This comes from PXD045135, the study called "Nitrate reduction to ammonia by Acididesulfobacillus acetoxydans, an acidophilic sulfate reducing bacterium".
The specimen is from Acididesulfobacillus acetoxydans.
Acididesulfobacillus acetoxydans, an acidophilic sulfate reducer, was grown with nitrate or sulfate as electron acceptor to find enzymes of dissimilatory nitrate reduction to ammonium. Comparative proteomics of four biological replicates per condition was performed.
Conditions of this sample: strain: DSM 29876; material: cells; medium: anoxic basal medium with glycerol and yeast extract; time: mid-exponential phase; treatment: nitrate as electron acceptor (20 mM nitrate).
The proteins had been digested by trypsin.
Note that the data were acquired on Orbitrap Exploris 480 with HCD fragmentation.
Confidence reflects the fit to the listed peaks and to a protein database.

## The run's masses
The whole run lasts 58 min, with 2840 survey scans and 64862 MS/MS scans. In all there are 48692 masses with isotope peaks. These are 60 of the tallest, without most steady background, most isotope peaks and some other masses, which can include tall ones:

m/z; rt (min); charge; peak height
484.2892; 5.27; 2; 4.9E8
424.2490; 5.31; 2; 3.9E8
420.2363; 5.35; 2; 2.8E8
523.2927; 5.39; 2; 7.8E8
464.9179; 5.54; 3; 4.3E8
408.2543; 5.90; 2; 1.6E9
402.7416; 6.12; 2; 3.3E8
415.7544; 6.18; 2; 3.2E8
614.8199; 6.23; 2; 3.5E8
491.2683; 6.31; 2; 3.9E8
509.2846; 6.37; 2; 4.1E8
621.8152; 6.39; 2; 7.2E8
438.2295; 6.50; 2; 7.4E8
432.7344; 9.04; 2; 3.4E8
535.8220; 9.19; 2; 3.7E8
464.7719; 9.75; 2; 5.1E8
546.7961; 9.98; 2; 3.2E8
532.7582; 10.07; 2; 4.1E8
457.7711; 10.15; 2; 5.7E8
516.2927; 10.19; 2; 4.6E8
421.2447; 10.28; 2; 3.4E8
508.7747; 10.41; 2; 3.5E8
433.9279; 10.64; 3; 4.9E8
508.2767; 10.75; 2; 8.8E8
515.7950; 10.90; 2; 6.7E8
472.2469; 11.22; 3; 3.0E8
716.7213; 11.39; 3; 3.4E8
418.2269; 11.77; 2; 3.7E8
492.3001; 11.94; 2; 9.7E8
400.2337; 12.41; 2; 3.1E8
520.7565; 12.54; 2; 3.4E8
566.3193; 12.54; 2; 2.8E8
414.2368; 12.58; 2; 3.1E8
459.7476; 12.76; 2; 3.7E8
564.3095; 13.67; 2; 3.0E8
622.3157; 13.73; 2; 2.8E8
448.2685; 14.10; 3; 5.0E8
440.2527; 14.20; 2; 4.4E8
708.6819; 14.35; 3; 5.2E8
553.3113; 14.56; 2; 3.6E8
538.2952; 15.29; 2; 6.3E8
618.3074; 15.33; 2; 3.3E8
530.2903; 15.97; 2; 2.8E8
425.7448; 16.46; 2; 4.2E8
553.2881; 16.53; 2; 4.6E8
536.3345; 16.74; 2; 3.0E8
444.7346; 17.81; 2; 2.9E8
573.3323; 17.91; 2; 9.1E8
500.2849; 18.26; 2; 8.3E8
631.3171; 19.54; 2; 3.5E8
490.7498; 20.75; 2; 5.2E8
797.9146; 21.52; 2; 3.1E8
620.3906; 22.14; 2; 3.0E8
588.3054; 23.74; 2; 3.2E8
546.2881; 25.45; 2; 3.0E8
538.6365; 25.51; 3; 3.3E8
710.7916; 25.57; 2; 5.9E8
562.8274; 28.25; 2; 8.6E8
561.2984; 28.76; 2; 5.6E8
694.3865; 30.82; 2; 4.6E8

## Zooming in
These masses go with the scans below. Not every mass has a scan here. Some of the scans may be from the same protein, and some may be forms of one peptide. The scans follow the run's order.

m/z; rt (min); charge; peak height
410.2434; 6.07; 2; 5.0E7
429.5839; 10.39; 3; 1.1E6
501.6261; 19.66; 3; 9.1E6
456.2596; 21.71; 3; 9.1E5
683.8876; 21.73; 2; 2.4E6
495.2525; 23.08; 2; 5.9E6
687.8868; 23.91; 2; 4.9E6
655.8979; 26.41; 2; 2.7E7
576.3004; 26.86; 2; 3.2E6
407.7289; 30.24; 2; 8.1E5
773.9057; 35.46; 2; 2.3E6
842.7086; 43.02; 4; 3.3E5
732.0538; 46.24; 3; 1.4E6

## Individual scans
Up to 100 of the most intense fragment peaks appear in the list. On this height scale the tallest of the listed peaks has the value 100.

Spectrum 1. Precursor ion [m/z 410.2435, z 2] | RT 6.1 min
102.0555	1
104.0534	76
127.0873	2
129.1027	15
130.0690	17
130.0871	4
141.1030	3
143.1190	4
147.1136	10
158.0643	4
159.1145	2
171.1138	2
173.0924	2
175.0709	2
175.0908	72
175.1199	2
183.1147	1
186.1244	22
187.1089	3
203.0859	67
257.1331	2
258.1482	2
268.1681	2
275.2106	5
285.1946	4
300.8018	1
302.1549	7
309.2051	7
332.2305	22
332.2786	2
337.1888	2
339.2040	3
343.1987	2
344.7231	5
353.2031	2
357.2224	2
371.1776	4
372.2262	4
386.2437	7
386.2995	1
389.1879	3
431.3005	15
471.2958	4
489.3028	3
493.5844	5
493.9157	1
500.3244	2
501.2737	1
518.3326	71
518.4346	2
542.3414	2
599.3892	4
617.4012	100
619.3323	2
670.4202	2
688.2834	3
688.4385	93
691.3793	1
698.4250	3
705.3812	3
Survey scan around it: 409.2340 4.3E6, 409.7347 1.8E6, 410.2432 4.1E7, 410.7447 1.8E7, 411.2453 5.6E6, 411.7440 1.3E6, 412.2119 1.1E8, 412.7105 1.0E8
Candidate: MAVSVGKK [0.99]
Source protein: Dinitrogenase iron-molybdenum cofactor (DEACI_1025, A0A8S0WET8)
Peak labels: 147.1136 y1, 275.2106 y2, 332.2305 y3, 431.3005 y4, 518.3326 y5, 617.4012 y6, 309.2051 y6²⁺, 688.4385 y7, 344.7231 y7²⁺, 203.0859 b2, 302.1549 b3, 389.1879 b4, 337.1888 b7²⁺, 129.1027 y1-H2O, 130.0871 y1-NH3, 500.3244 y5-H2O, 599.3892 y6-H2O, 371.1776 b4-H2O, 175.0908 a2, 143.1190 internal AV-CO, 159.1145 internal VS-CO, 171.1138 internal AV, 186.1244 internal GK, 187.1089 internal VS, 258.1482 internal AVS, 285.1946 internal VGK, 343.1987 internal VSVG, 372.2262 internal SVGK, 104.0534 Imm-M

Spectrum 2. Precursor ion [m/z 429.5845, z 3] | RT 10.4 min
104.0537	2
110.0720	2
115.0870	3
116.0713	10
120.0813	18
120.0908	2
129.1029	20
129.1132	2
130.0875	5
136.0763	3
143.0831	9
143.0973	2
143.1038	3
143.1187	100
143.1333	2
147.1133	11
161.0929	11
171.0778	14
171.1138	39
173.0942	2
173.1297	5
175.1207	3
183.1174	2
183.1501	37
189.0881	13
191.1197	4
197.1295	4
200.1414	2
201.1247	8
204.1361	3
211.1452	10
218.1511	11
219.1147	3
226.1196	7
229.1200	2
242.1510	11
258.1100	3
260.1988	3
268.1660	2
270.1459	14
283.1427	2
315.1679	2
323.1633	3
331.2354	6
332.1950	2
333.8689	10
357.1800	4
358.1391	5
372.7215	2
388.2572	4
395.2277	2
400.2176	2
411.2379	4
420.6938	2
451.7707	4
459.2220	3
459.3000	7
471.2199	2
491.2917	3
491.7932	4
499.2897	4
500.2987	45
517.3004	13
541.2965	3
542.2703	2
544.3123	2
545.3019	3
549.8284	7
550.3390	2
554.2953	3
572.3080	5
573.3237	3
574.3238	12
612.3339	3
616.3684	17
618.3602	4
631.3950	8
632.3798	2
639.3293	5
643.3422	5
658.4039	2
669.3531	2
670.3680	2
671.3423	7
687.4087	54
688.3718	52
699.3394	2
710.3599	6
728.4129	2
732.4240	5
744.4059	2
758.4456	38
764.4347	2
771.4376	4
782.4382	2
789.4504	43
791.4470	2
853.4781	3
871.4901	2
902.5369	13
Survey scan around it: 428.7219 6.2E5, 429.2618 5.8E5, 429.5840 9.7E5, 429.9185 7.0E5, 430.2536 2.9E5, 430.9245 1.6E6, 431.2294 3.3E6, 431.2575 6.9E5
Candidate: STVPIGTGDKIAK [0.99]
Source protein: UDP-glucose 6-dehydrogenase (DEACI_2094, A0A8S0WR88)
Peak labels: 147.1133 y1, 218.1511 y2, 331.2354 y3, 732.4240 y7, 789.4504 y8, 395.2277 y8²⁺, 902.5369 y9, 451.7707 y9²⁺, 500.2987 y10²⁺, 333.8689 y10³⁺, 549.8284 y11²⁺, 189.0881 b2, 129.1029 y1-H2O, 130.0875 y1-NH3, 200.1414 y2-H2O, 201.1247 y2-NH3, 771.4376 y8-H2O, 491.2917 y10-H2O²⁺, 171.0778 b2-H2O, 270.1459 b3-H2O, 161.0929 a2, 268.1660 internal PIG

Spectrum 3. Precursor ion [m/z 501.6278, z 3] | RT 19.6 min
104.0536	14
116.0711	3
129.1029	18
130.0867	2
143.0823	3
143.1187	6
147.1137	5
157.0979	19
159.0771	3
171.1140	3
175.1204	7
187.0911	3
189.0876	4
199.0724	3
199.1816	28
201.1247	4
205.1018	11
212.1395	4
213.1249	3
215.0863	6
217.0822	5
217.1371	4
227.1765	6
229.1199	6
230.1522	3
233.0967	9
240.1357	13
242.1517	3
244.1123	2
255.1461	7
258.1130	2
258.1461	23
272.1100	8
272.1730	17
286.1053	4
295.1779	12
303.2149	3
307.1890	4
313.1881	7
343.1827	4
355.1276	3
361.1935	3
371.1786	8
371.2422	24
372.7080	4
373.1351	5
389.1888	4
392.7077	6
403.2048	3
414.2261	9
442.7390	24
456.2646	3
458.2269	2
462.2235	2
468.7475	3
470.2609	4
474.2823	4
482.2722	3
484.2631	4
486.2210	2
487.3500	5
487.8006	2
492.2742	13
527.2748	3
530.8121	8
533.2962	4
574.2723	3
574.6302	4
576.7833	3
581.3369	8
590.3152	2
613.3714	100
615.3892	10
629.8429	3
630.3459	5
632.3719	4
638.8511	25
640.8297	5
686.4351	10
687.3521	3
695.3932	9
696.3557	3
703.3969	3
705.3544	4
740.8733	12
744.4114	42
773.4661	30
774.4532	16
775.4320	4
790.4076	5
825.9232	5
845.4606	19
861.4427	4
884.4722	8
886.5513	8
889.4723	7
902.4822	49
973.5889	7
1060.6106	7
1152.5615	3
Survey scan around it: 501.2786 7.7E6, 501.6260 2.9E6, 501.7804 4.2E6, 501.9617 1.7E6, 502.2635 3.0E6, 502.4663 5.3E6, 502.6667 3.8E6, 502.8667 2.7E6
Candidate: IIDTSSLSAQALRK [0.99]
Source protein: RNase adapter protein RapZ [rapZ] (DEACI_0317, A0A8S0X315)
Peak labels: 147.1137 y1, 303.2149 y2, 686.4351 y6, 773.4661 y7, 886.5513 y8, 973.5889 y9, 1060.6106 y10, 530.8121 y10²⁺, 581.3369 y11²⁺, 638.8511 y12²⁺, 695.3932 y13²⁺, 227.1765 b2, 129.1029 y1-H2O, 130.0867 y1-NH3, 629.8429 y12-H2O²⁺, 199.1816 a2, 630.3459 y12-H2O²⁺ M+1
Apparently also in the isolation window: VGTMIEVPR (2+, m/z 501.28): 157.0979 b2, 175.1204 y1, 258.1461 b3, 272.1730 y2, 371.2422 y3, 389.1888 b4, 613.3714 y5, 744.4114 y6, 845.4606 y7, 902.4822 y8

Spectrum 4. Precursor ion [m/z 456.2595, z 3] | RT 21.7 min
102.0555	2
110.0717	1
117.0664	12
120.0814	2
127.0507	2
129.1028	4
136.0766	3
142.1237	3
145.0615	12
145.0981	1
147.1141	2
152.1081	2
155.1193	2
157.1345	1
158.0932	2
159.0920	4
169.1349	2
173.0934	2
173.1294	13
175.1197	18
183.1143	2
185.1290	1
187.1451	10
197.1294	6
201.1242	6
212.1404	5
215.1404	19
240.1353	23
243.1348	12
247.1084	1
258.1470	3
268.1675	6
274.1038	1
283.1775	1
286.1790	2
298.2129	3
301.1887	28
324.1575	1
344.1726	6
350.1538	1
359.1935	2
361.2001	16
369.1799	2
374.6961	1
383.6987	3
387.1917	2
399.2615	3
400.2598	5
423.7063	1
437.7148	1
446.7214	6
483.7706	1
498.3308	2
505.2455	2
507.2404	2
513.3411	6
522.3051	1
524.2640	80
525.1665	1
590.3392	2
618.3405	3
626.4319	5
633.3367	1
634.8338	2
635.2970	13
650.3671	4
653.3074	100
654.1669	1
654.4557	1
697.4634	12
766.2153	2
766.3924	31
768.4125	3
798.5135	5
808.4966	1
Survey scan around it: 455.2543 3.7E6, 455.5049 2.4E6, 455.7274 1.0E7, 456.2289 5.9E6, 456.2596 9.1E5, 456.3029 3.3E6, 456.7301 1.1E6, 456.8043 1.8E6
Candidate: YRGQLVQVFTR [0.90]
Source protein: Ribosome maturation factor RimP (rimP, A0A8S0WHA6)
Peak labels: 175.1197 y1, 522.3051 y4, 650.3671 y5, 505.2455 b4, 618.3405 b5, 158.0932 y1-NH3, 633.3367 y5-NH3, 590.3392 a5, 120.0814 Imm-F, 136.0766 Imm-Y
Apparently also in the isolation window: LTALLVPGK (2+, m/z 456.30): 147.1141 y1, 215.1404 b2, 286.1790 b3, 301.1887 y3, 399.2615 b4, 400.2598 y4, 513.3411 y5, 697.4634 y7, 798.5135 y8

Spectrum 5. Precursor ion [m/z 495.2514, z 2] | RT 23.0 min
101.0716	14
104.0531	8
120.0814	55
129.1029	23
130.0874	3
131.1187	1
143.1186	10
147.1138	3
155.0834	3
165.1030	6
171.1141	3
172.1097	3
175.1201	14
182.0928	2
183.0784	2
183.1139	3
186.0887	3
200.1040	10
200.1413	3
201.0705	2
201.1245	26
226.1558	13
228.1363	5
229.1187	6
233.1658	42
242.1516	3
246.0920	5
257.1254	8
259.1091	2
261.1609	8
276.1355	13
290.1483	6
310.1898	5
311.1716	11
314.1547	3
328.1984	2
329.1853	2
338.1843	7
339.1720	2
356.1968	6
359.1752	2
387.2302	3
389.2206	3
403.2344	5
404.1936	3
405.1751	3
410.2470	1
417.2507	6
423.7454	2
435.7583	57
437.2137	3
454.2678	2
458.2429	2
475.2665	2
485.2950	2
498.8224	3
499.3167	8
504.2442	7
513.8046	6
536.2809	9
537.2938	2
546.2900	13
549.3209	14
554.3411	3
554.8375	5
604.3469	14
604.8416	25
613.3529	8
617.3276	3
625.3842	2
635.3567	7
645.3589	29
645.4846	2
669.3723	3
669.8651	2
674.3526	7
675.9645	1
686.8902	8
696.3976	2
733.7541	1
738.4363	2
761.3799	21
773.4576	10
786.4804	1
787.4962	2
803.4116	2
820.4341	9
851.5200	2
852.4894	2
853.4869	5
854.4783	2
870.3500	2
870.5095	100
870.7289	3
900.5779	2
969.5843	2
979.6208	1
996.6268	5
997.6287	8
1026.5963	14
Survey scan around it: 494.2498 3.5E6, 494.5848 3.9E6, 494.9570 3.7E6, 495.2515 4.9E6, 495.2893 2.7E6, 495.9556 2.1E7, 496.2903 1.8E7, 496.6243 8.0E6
Candidate: DLSGLVDDR [0.90]
Source protein: Dinitrogenase iron-molybdenum cofactor (DEACI_1025, A0A8S0WET8)
Peak labels: 175.1201 y1, 290.1483 y2, 405.1751 y3, 504.2442 y4, 617.3276 y5, 674.3526 y6, 761.3799 y7, 229.1187 b2, 201.1245 a2
Apparently also in the isolation window: LFQAGVPKVEIER (3+, m/z 495.96): 261.1609 b2, 389.2206 b3, 417.2507 y3, 546.2900 y4, 645.3589 y5, 773.4576 y6, 870.5095 y7, 969.5843 y8, 1026.5963 y9

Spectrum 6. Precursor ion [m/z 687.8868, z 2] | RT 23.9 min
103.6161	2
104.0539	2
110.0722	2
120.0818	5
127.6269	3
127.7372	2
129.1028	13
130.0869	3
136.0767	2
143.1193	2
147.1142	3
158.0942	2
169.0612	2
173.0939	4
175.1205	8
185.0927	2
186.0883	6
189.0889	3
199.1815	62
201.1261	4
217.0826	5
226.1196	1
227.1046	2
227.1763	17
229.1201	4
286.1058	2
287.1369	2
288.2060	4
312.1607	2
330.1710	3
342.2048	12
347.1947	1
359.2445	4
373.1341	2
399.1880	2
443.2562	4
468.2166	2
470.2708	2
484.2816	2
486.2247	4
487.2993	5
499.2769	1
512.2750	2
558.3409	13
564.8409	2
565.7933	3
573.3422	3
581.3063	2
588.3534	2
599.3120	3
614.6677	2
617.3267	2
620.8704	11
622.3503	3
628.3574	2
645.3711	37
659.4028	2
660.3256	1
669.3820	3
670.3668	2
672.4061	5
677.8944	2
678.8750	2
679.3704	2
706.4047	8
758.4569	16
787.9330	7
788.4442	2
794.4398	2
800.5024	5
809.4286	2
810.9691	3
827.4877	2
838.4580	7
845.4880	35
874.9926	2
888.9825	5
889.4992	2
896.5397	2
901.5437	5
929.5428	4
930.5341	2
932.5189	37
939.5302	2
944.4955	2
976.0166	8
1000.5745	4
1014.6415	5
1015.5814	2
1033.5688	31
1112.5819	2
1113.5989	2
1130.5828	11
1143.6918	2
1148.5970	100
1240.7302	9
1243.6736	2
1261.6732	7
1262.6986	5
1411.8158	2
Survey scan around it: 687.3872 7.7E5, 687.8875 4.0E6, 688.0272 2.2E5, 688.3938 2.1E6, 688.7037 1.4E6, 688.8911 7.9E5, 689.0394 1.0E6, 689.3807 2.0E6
Against scan 3, the neutral mass is about 128.10 Da lighter. Recurring here: scan 3's b2. Moved by the same mass: that scan's y6 to 558.3409 (y5 here), y7 to 645.3711 (y6 here), y8 to 758.4569 (y7 here), y9 to 845.4880 (y8 here), y10 to 932.5189 (y9 here).
Candidate: IIDTSSLSAQALR [0.99]
Source protein: RNase adapter protein RapZ [rapZ] (DEACI_0317, A0A8S0X315)
Peak labels: 175.1205 y1, 288.2060 y2, 359.2445 y3, 487.2993 y4, 558.3409 y5, 645.3711 y6, 758.4569 y7, 845.4880 y8, 932.5189 y9, 1033.5688 y10, 1148.5970 y11, 1261.6732 y12, 227.1763 b2, 342.2048 b3, 443.2562 b4, 617.3267 b6, 158.0942 y1-NH3, 470.2708 y4-NH3, 827.4877 y8-H2O, 1130.5828 y11-H2O, 565.7933 y11-H2O²⁺, 1243.6736 y12-H2O, 512.2750 b5-H2O, 599.3120 b6-H2O, 199.1815 a2, 678.8750 precursor-H2O²⁺, 679.3704 precursor-NH3²⁺, 189.0889 internal TS, 201.1261 internal SL, 217.0826 internal DT, 229.1201 internal ID
Apparently also in the isolation window: ANTTTYGNPELTKVEIGVR (3+, m/z 688.37): 186.0883 b2, 287.1369 b3, 573.3422 y5, 672.4061 y6, 800.5024 y7, 1014.6415 y9, 1240.7302 y11

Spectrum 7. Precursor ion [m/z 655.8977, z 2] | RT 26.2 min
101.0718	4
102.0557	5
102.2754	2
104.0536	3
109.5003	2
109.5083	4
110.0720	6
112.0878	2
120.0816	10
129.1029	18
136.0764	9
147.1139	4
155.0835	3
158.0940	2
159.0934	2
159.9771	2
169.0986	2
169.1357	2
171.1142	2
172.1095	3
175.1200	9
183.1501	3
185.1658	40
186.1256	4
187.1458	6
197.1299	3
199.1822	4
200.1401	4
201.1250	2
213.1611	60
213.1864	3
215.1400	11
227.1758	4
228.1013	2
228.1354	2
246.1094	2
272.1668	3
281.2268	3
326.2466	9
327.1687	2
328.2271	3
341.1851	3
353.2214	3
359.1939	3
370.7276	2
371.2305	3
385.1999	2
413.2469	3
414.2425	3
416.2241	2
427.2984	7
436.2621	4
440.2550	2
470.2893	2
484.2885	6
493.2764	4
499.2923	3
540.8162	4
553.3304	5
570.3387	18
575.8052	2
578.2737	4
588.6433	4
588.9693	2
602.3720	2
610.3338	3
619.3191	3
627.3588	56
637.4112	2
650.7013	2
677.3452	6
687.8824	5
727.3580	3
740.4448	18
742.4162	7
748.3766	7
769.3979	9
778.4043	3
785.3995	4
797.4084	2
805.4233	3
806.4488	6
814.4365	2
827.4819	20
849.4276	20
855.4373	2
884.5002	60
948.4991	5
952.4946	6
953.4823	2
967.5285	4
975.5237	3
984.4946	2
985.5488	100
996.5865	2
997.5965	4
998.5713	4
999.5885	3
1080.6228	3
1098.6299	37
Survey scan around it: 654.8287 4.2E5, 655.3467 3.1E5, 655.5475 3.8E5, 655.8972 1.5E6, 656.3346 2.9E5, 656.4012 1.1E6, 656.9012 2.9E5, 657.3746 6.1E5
Candidate: VLITGSLGPNALR [0.99]
Source protein: Dinitrogenase iron-molybdenum cofactor (DEACI_1025, A0A8S0WET8)
Peak labels: 175.1200 y1, 570.3387 y5, 627.3588 y6, 740.4448 y7, 370.7276 y7²⁺, 827.4819 y8, 414.2425 y8²⁺, 884.5002 y9, 985.5488 y10, 493.2764 y10²⁺, 1098.6299 y11, 213.1611 b2, 326.2466 b3, 427.2984 b4, 158.0940 y1-NH3, 610.3338 y6-NH3, 967.5285 y10-H2O, 1080.6228 y11-H2O, 540.8162 y11-H2O²⁺, 553.3304 b6-H2O, 185.1658 a2, 155.0835 internal GP, 171.1142 internal LG, 187.1458 internal IT-CO, 197.1299 internal IT-H2O, 199.1822 internal LI-CO, 201.1250 internal SL, 215.1400 internal IT, 227.1758 internal LI, 228.1013 internal TGS-H2O, 246.1094 internal TGS, 328.2271 internal LIT, 359.1939 internal ITGS, 112.0878 Imm-R-NH3

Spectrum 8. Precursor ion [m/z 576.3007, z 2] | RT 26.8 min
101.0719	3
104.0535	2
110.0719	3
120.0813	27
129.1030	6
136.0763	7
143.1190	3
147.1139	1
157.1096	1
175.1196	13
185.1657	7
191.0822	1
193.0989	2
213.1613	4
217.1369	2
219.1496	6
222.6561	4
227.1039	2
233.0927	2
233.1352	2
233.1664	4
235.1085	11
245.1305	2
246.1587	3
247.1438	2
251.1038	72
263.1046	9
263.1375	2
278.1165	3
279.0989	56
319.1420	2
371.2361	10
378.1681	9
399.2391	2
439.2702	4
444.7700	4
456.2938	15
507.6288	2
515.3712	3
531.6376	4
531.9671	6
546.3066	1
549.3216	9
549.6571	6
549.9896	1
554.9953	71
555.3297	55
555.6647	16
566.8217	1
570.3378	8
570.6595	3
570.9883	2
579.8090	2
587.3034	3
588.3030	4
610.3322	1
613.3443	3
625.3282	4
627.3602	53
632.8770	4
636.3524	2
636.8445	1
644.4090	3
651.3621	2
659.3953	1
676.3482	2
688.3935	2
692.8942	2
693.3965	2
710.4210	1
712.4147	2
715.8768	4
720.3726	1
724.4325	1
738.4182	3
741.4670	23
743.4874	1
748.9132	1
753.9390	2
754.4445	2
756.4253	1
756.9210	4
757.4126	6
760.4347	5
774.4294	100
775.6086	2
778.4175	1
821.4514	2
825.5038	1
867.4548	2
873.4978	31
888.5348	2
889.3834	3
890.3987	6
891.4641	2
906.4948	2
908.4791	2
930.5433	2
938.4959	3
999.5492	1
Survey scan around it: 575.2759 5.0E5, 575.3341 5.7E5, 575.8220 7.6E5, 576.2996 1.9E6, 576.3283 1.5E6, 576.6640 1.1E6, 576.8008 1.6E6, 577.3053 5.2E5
Candidate: DYVFGNPIAR [0.99]
Source protein: RNase adapter protein RapZ [rapZ] (DEACI_0317, A0A8S0X315)
Peak labels: 175.1196 y1, 246.1587 y2, 456.2938 y4, 570.3378 y5, 627.3602 y6, 774.4294 y7, 873.4978 y8, 279.0989 b2, 378.1681 b3, 157.1096 y1-H2O, 439.2702 y4-NH3, 610.3322 y6-NH3, 251.1038 a2, 219.1496 internal VF-CO, 247.1438 internal VF, 319.1420 internal FGN, 120.0813 Imm-F, 136.0763 Imm-Y

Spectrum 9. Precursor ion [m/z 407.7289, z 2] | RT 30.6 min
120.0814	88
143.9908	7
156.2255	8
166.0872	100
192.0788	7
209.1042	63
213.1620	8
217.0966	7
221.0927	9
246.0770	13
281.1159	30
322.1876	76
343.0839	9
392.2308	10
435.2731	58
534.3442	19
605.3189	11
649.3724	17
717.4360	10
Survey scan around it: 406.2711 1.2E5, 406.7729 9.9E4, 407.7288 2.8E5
Candidate: AHLLVDF [0.99]
Source protein: Ribosome maturation factor RimP (rimP, A0A8S0WHA6)
Peak labels: 166.0872 y1, 281.1159 y2, 209.1042 b2, 322.1876 b3, 435.2731 b4, 534.3442 b5, 649.3724 b6, 213.1620 internal LV, 120.0814 Imm-F

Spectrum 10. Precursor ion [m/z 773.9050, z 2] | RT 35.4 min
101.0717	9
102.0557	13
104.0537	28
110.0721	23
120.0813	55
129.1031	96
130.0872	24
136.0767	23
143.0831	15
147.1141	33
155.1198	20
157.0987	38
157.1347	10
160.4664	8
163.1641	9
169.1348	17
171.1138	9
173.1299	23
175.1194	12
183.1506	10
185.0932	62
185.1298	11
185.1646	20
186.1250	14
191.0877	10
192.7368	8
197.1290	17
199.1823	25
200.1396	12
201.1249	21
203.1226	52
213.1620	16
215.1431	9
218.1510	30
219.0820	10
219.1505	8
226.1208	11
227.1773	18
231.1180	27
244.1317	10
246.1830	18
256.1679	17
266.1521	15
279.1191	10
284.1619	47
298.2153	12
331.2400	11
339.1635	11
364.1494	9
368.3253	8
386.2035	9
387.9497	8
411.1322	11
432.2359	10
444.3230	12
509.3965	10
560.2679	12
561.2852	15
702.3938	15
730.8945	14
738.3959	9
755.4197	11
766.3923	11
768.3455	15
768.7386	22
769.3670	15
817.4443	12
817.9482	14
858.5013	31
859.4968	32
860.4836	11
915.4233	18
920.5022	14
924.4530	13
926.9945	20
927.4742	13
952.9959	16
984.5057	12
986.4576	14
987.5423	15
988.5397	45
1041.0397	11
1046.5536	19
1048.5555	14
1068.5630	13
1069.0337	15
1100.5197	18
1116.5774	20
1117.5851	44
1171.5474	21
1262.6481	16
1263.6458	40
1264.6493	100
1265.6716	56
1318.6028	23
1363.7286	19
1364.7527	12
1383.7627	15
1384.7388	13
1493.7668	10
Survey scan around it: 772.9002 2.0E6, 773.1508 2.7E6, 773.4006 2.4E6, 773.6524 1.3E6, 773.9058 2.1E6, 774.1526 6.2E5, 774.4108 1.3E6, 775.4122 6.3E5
Candidate: SPVFEEGVEELIAK [0.99]
Source protein: UDP-glucose 6-dehydrogenase (DEACI_2094, A0A8S0WR88)
Peak labels: 147.1141 y1, 218.1510 y2, 331.2400 y3, 444.3230 y4, 702.3938 y6, 858.5013 y8, 987.5423 y9, 1116.5774 y10, 1263.6458 y11, 185.0932 b2, 284.1619 b3, 560.2679 b5, 129.1031 y1-H2O, 130.0872 y1-NH3, 200.1396 y2-H2O, 201.1249 y2-NH3, 266.1521 b3-H2O, 157.0987 a2, 256.1679 a3, 298.2153 internal LIA, 102.0557 Imm-E, 120.0813 Imm-F

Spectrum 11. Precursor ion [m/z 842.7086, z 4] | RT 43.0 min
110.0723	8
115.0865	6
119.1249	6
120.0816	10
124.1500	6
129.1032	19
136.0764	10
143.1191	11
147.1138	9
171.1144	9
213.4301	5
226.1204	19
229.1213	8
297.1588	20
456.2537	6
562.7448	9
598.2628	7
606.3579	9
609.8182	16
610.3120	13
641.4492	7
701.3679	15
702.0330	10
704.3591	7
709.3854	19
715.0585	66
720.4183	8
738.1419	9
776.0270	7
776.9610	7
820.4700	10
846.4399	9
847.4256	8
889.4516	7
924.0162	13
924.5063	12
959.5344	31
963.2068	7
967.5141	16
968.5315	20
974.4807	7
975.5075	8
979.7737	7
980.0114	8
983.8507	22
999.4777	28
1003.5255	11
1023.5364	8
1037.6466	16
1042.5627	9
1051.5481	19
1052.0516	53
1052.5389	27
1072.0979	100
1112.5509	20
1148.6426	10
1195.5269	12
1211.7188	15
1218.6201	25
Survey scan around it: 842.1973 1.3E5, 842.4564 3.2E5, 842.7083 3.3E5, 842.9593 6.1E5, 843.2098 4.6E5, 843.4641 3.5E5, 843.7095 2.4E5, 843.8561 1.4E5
Candidate: AVGDILDEADLIPQAYMLEVSSPGLERPLKK [0.90]
Source protein: Ribosome maturation factor RimP (rimP, A0A8S0WHA6)
Peak labels: 147.1138 y1, 641.4492 y5, 1037.6466 y9, 1211.7188 y11, 606.3579 y11²⁺, 720.4183 y13²⁺, 776.9610 y14²⁺, 924.0162 y16²⁺, 959.5344 y17²⁺, 1072.0979 y19²⁺, 715.0585 y19³⁺, 171.1144 b2, 456.2537 b5, 999.4777 b10, 1112.5509 b11, 129.1032 y1-H2O, 143.1191 a2, 226.1204 internal PQ, 229.1213 internal DI, 297.1588 internal PQA, 136.0764 Imm-Y

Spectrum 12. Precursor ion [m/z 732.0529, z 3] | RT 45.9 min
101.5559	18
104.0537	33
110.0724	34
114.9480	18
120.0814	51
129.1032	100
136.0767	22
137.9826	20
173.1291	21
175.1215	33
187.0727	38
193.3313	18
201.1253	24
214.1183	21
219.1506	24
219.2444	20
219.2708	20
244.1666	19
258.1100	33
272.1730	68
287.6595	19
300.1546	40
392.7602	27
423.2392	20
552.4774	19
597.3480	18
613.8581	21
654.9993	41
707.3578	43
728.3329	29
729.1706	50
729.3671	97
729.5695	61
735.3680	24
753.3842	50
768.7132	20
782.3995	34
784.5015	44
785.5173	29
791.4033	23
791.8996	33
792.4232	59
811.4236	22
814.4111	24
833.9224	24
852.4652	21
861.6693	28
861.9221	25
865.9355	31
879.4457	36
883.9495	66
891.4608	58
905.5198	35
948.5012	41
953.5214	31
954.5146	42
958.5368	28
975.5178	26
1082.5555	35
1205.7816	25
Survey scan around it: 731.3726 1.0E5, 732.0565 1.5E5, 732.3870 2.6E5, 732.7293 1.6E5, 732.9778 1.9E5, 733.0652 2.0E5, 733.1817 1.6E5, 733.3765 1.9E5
Candidate: EGLLSLEQELETVSDKFTR [0.99]
Source protein: MotA/TolQ/ExbB proton channel family (DEACI_2046, A0A8S0WI96)
Peak labels: 175.1215 y1, 423.2392 y3, 753.3842 y6, 852.4652 y7, 953.5214 y8, 1082.5555 y9, 791.4033 y13²⁺, 891.4608 y15²⁺, 187.0727 b2, 300.1546 b3, 735.3680 y6-H2O, 782.3995 y13-H2O²⁺, 120.0814 Imm-F, 791.8996 y13²⁺ M+1

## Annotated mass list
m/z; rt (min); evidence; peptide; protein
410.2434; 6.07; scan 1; MAVSVGKK; Dinitrogenase iron-molybdenum cofactor (A0A8S0WET8)
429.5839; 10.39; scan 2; STVPIGTGDKIAK; UDP-glucose 6-dehydrogenase (A0A8S0WR88)
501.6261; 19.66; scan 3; IIDTSSLSAQALRK; RNase adapter protein RapZ [rapZ] (A0A8S0X315)
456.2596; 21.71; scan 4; YRGQLVQVFTR; rimP
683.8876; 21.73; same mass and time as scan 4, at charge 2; YRGQLVQVFTR; rimP
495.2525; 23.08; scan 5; DLSGLVDDR; Dinitrogenase iron-molybdenum cofactor (A0A8S0WET8)
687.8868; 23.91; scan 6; IIDTSSLSAQALR; RNase adapter protein RapZ [rapZ] (A0A8S0X315)
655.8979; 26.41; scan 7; VLITGSLGPNALR; Dinitrogenase iron-molybdenum cofactor (A0A8S0WET8)
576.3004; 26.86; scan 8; DYVFGNPIAR; RNase adapter protein RapZ [rapZ] (A0A8S0X315)
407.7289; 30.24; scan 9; AHLLVDF; rimP
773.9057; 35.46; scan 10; SPVFEEGVEELIAK; UDP-glucose 6-dehydrogenase (A0A8S0WR88)
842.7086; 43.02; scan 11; AVGDILDEADLIPQAYMLEVSSPGLERPLKK; rimP
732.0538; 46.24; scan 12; EGLLSLEQELETVSDKFTR; MotA/TolQ/ExbB proton channel family (A0A8S0WI96)

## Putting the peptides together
- Scans 1, 5 and 7: 3 peptides of Dinitrogenase iron-molybdenum cofactor (DEACI_1025, A0A8S0WET8). These scans cover residues 1-17 and 65-77 of its 121 residues.
- Scans 2 and 10: 2 peptides of UDP-glucose 6-dehydrogenase (DEACI_2094, A0A8S0WR88). These scans cover residues 44-57 and 118-130 of its 461 residues.
- Scans 3, 6 and 8: 3 peptides of RNase adapter protein RapZ [rapZ] (DEACI_0317, A0A8S0X315). These scans cover residues 143-156 and 218-227 of its 296 residues.
- Scans 4, 9 and 11: 3 peptides of Ribosome maturation factor RimP (rimP, A0A8S0WHA6). These scans cover residues 59-89, 96-106 and 146-152 of its 152 residues.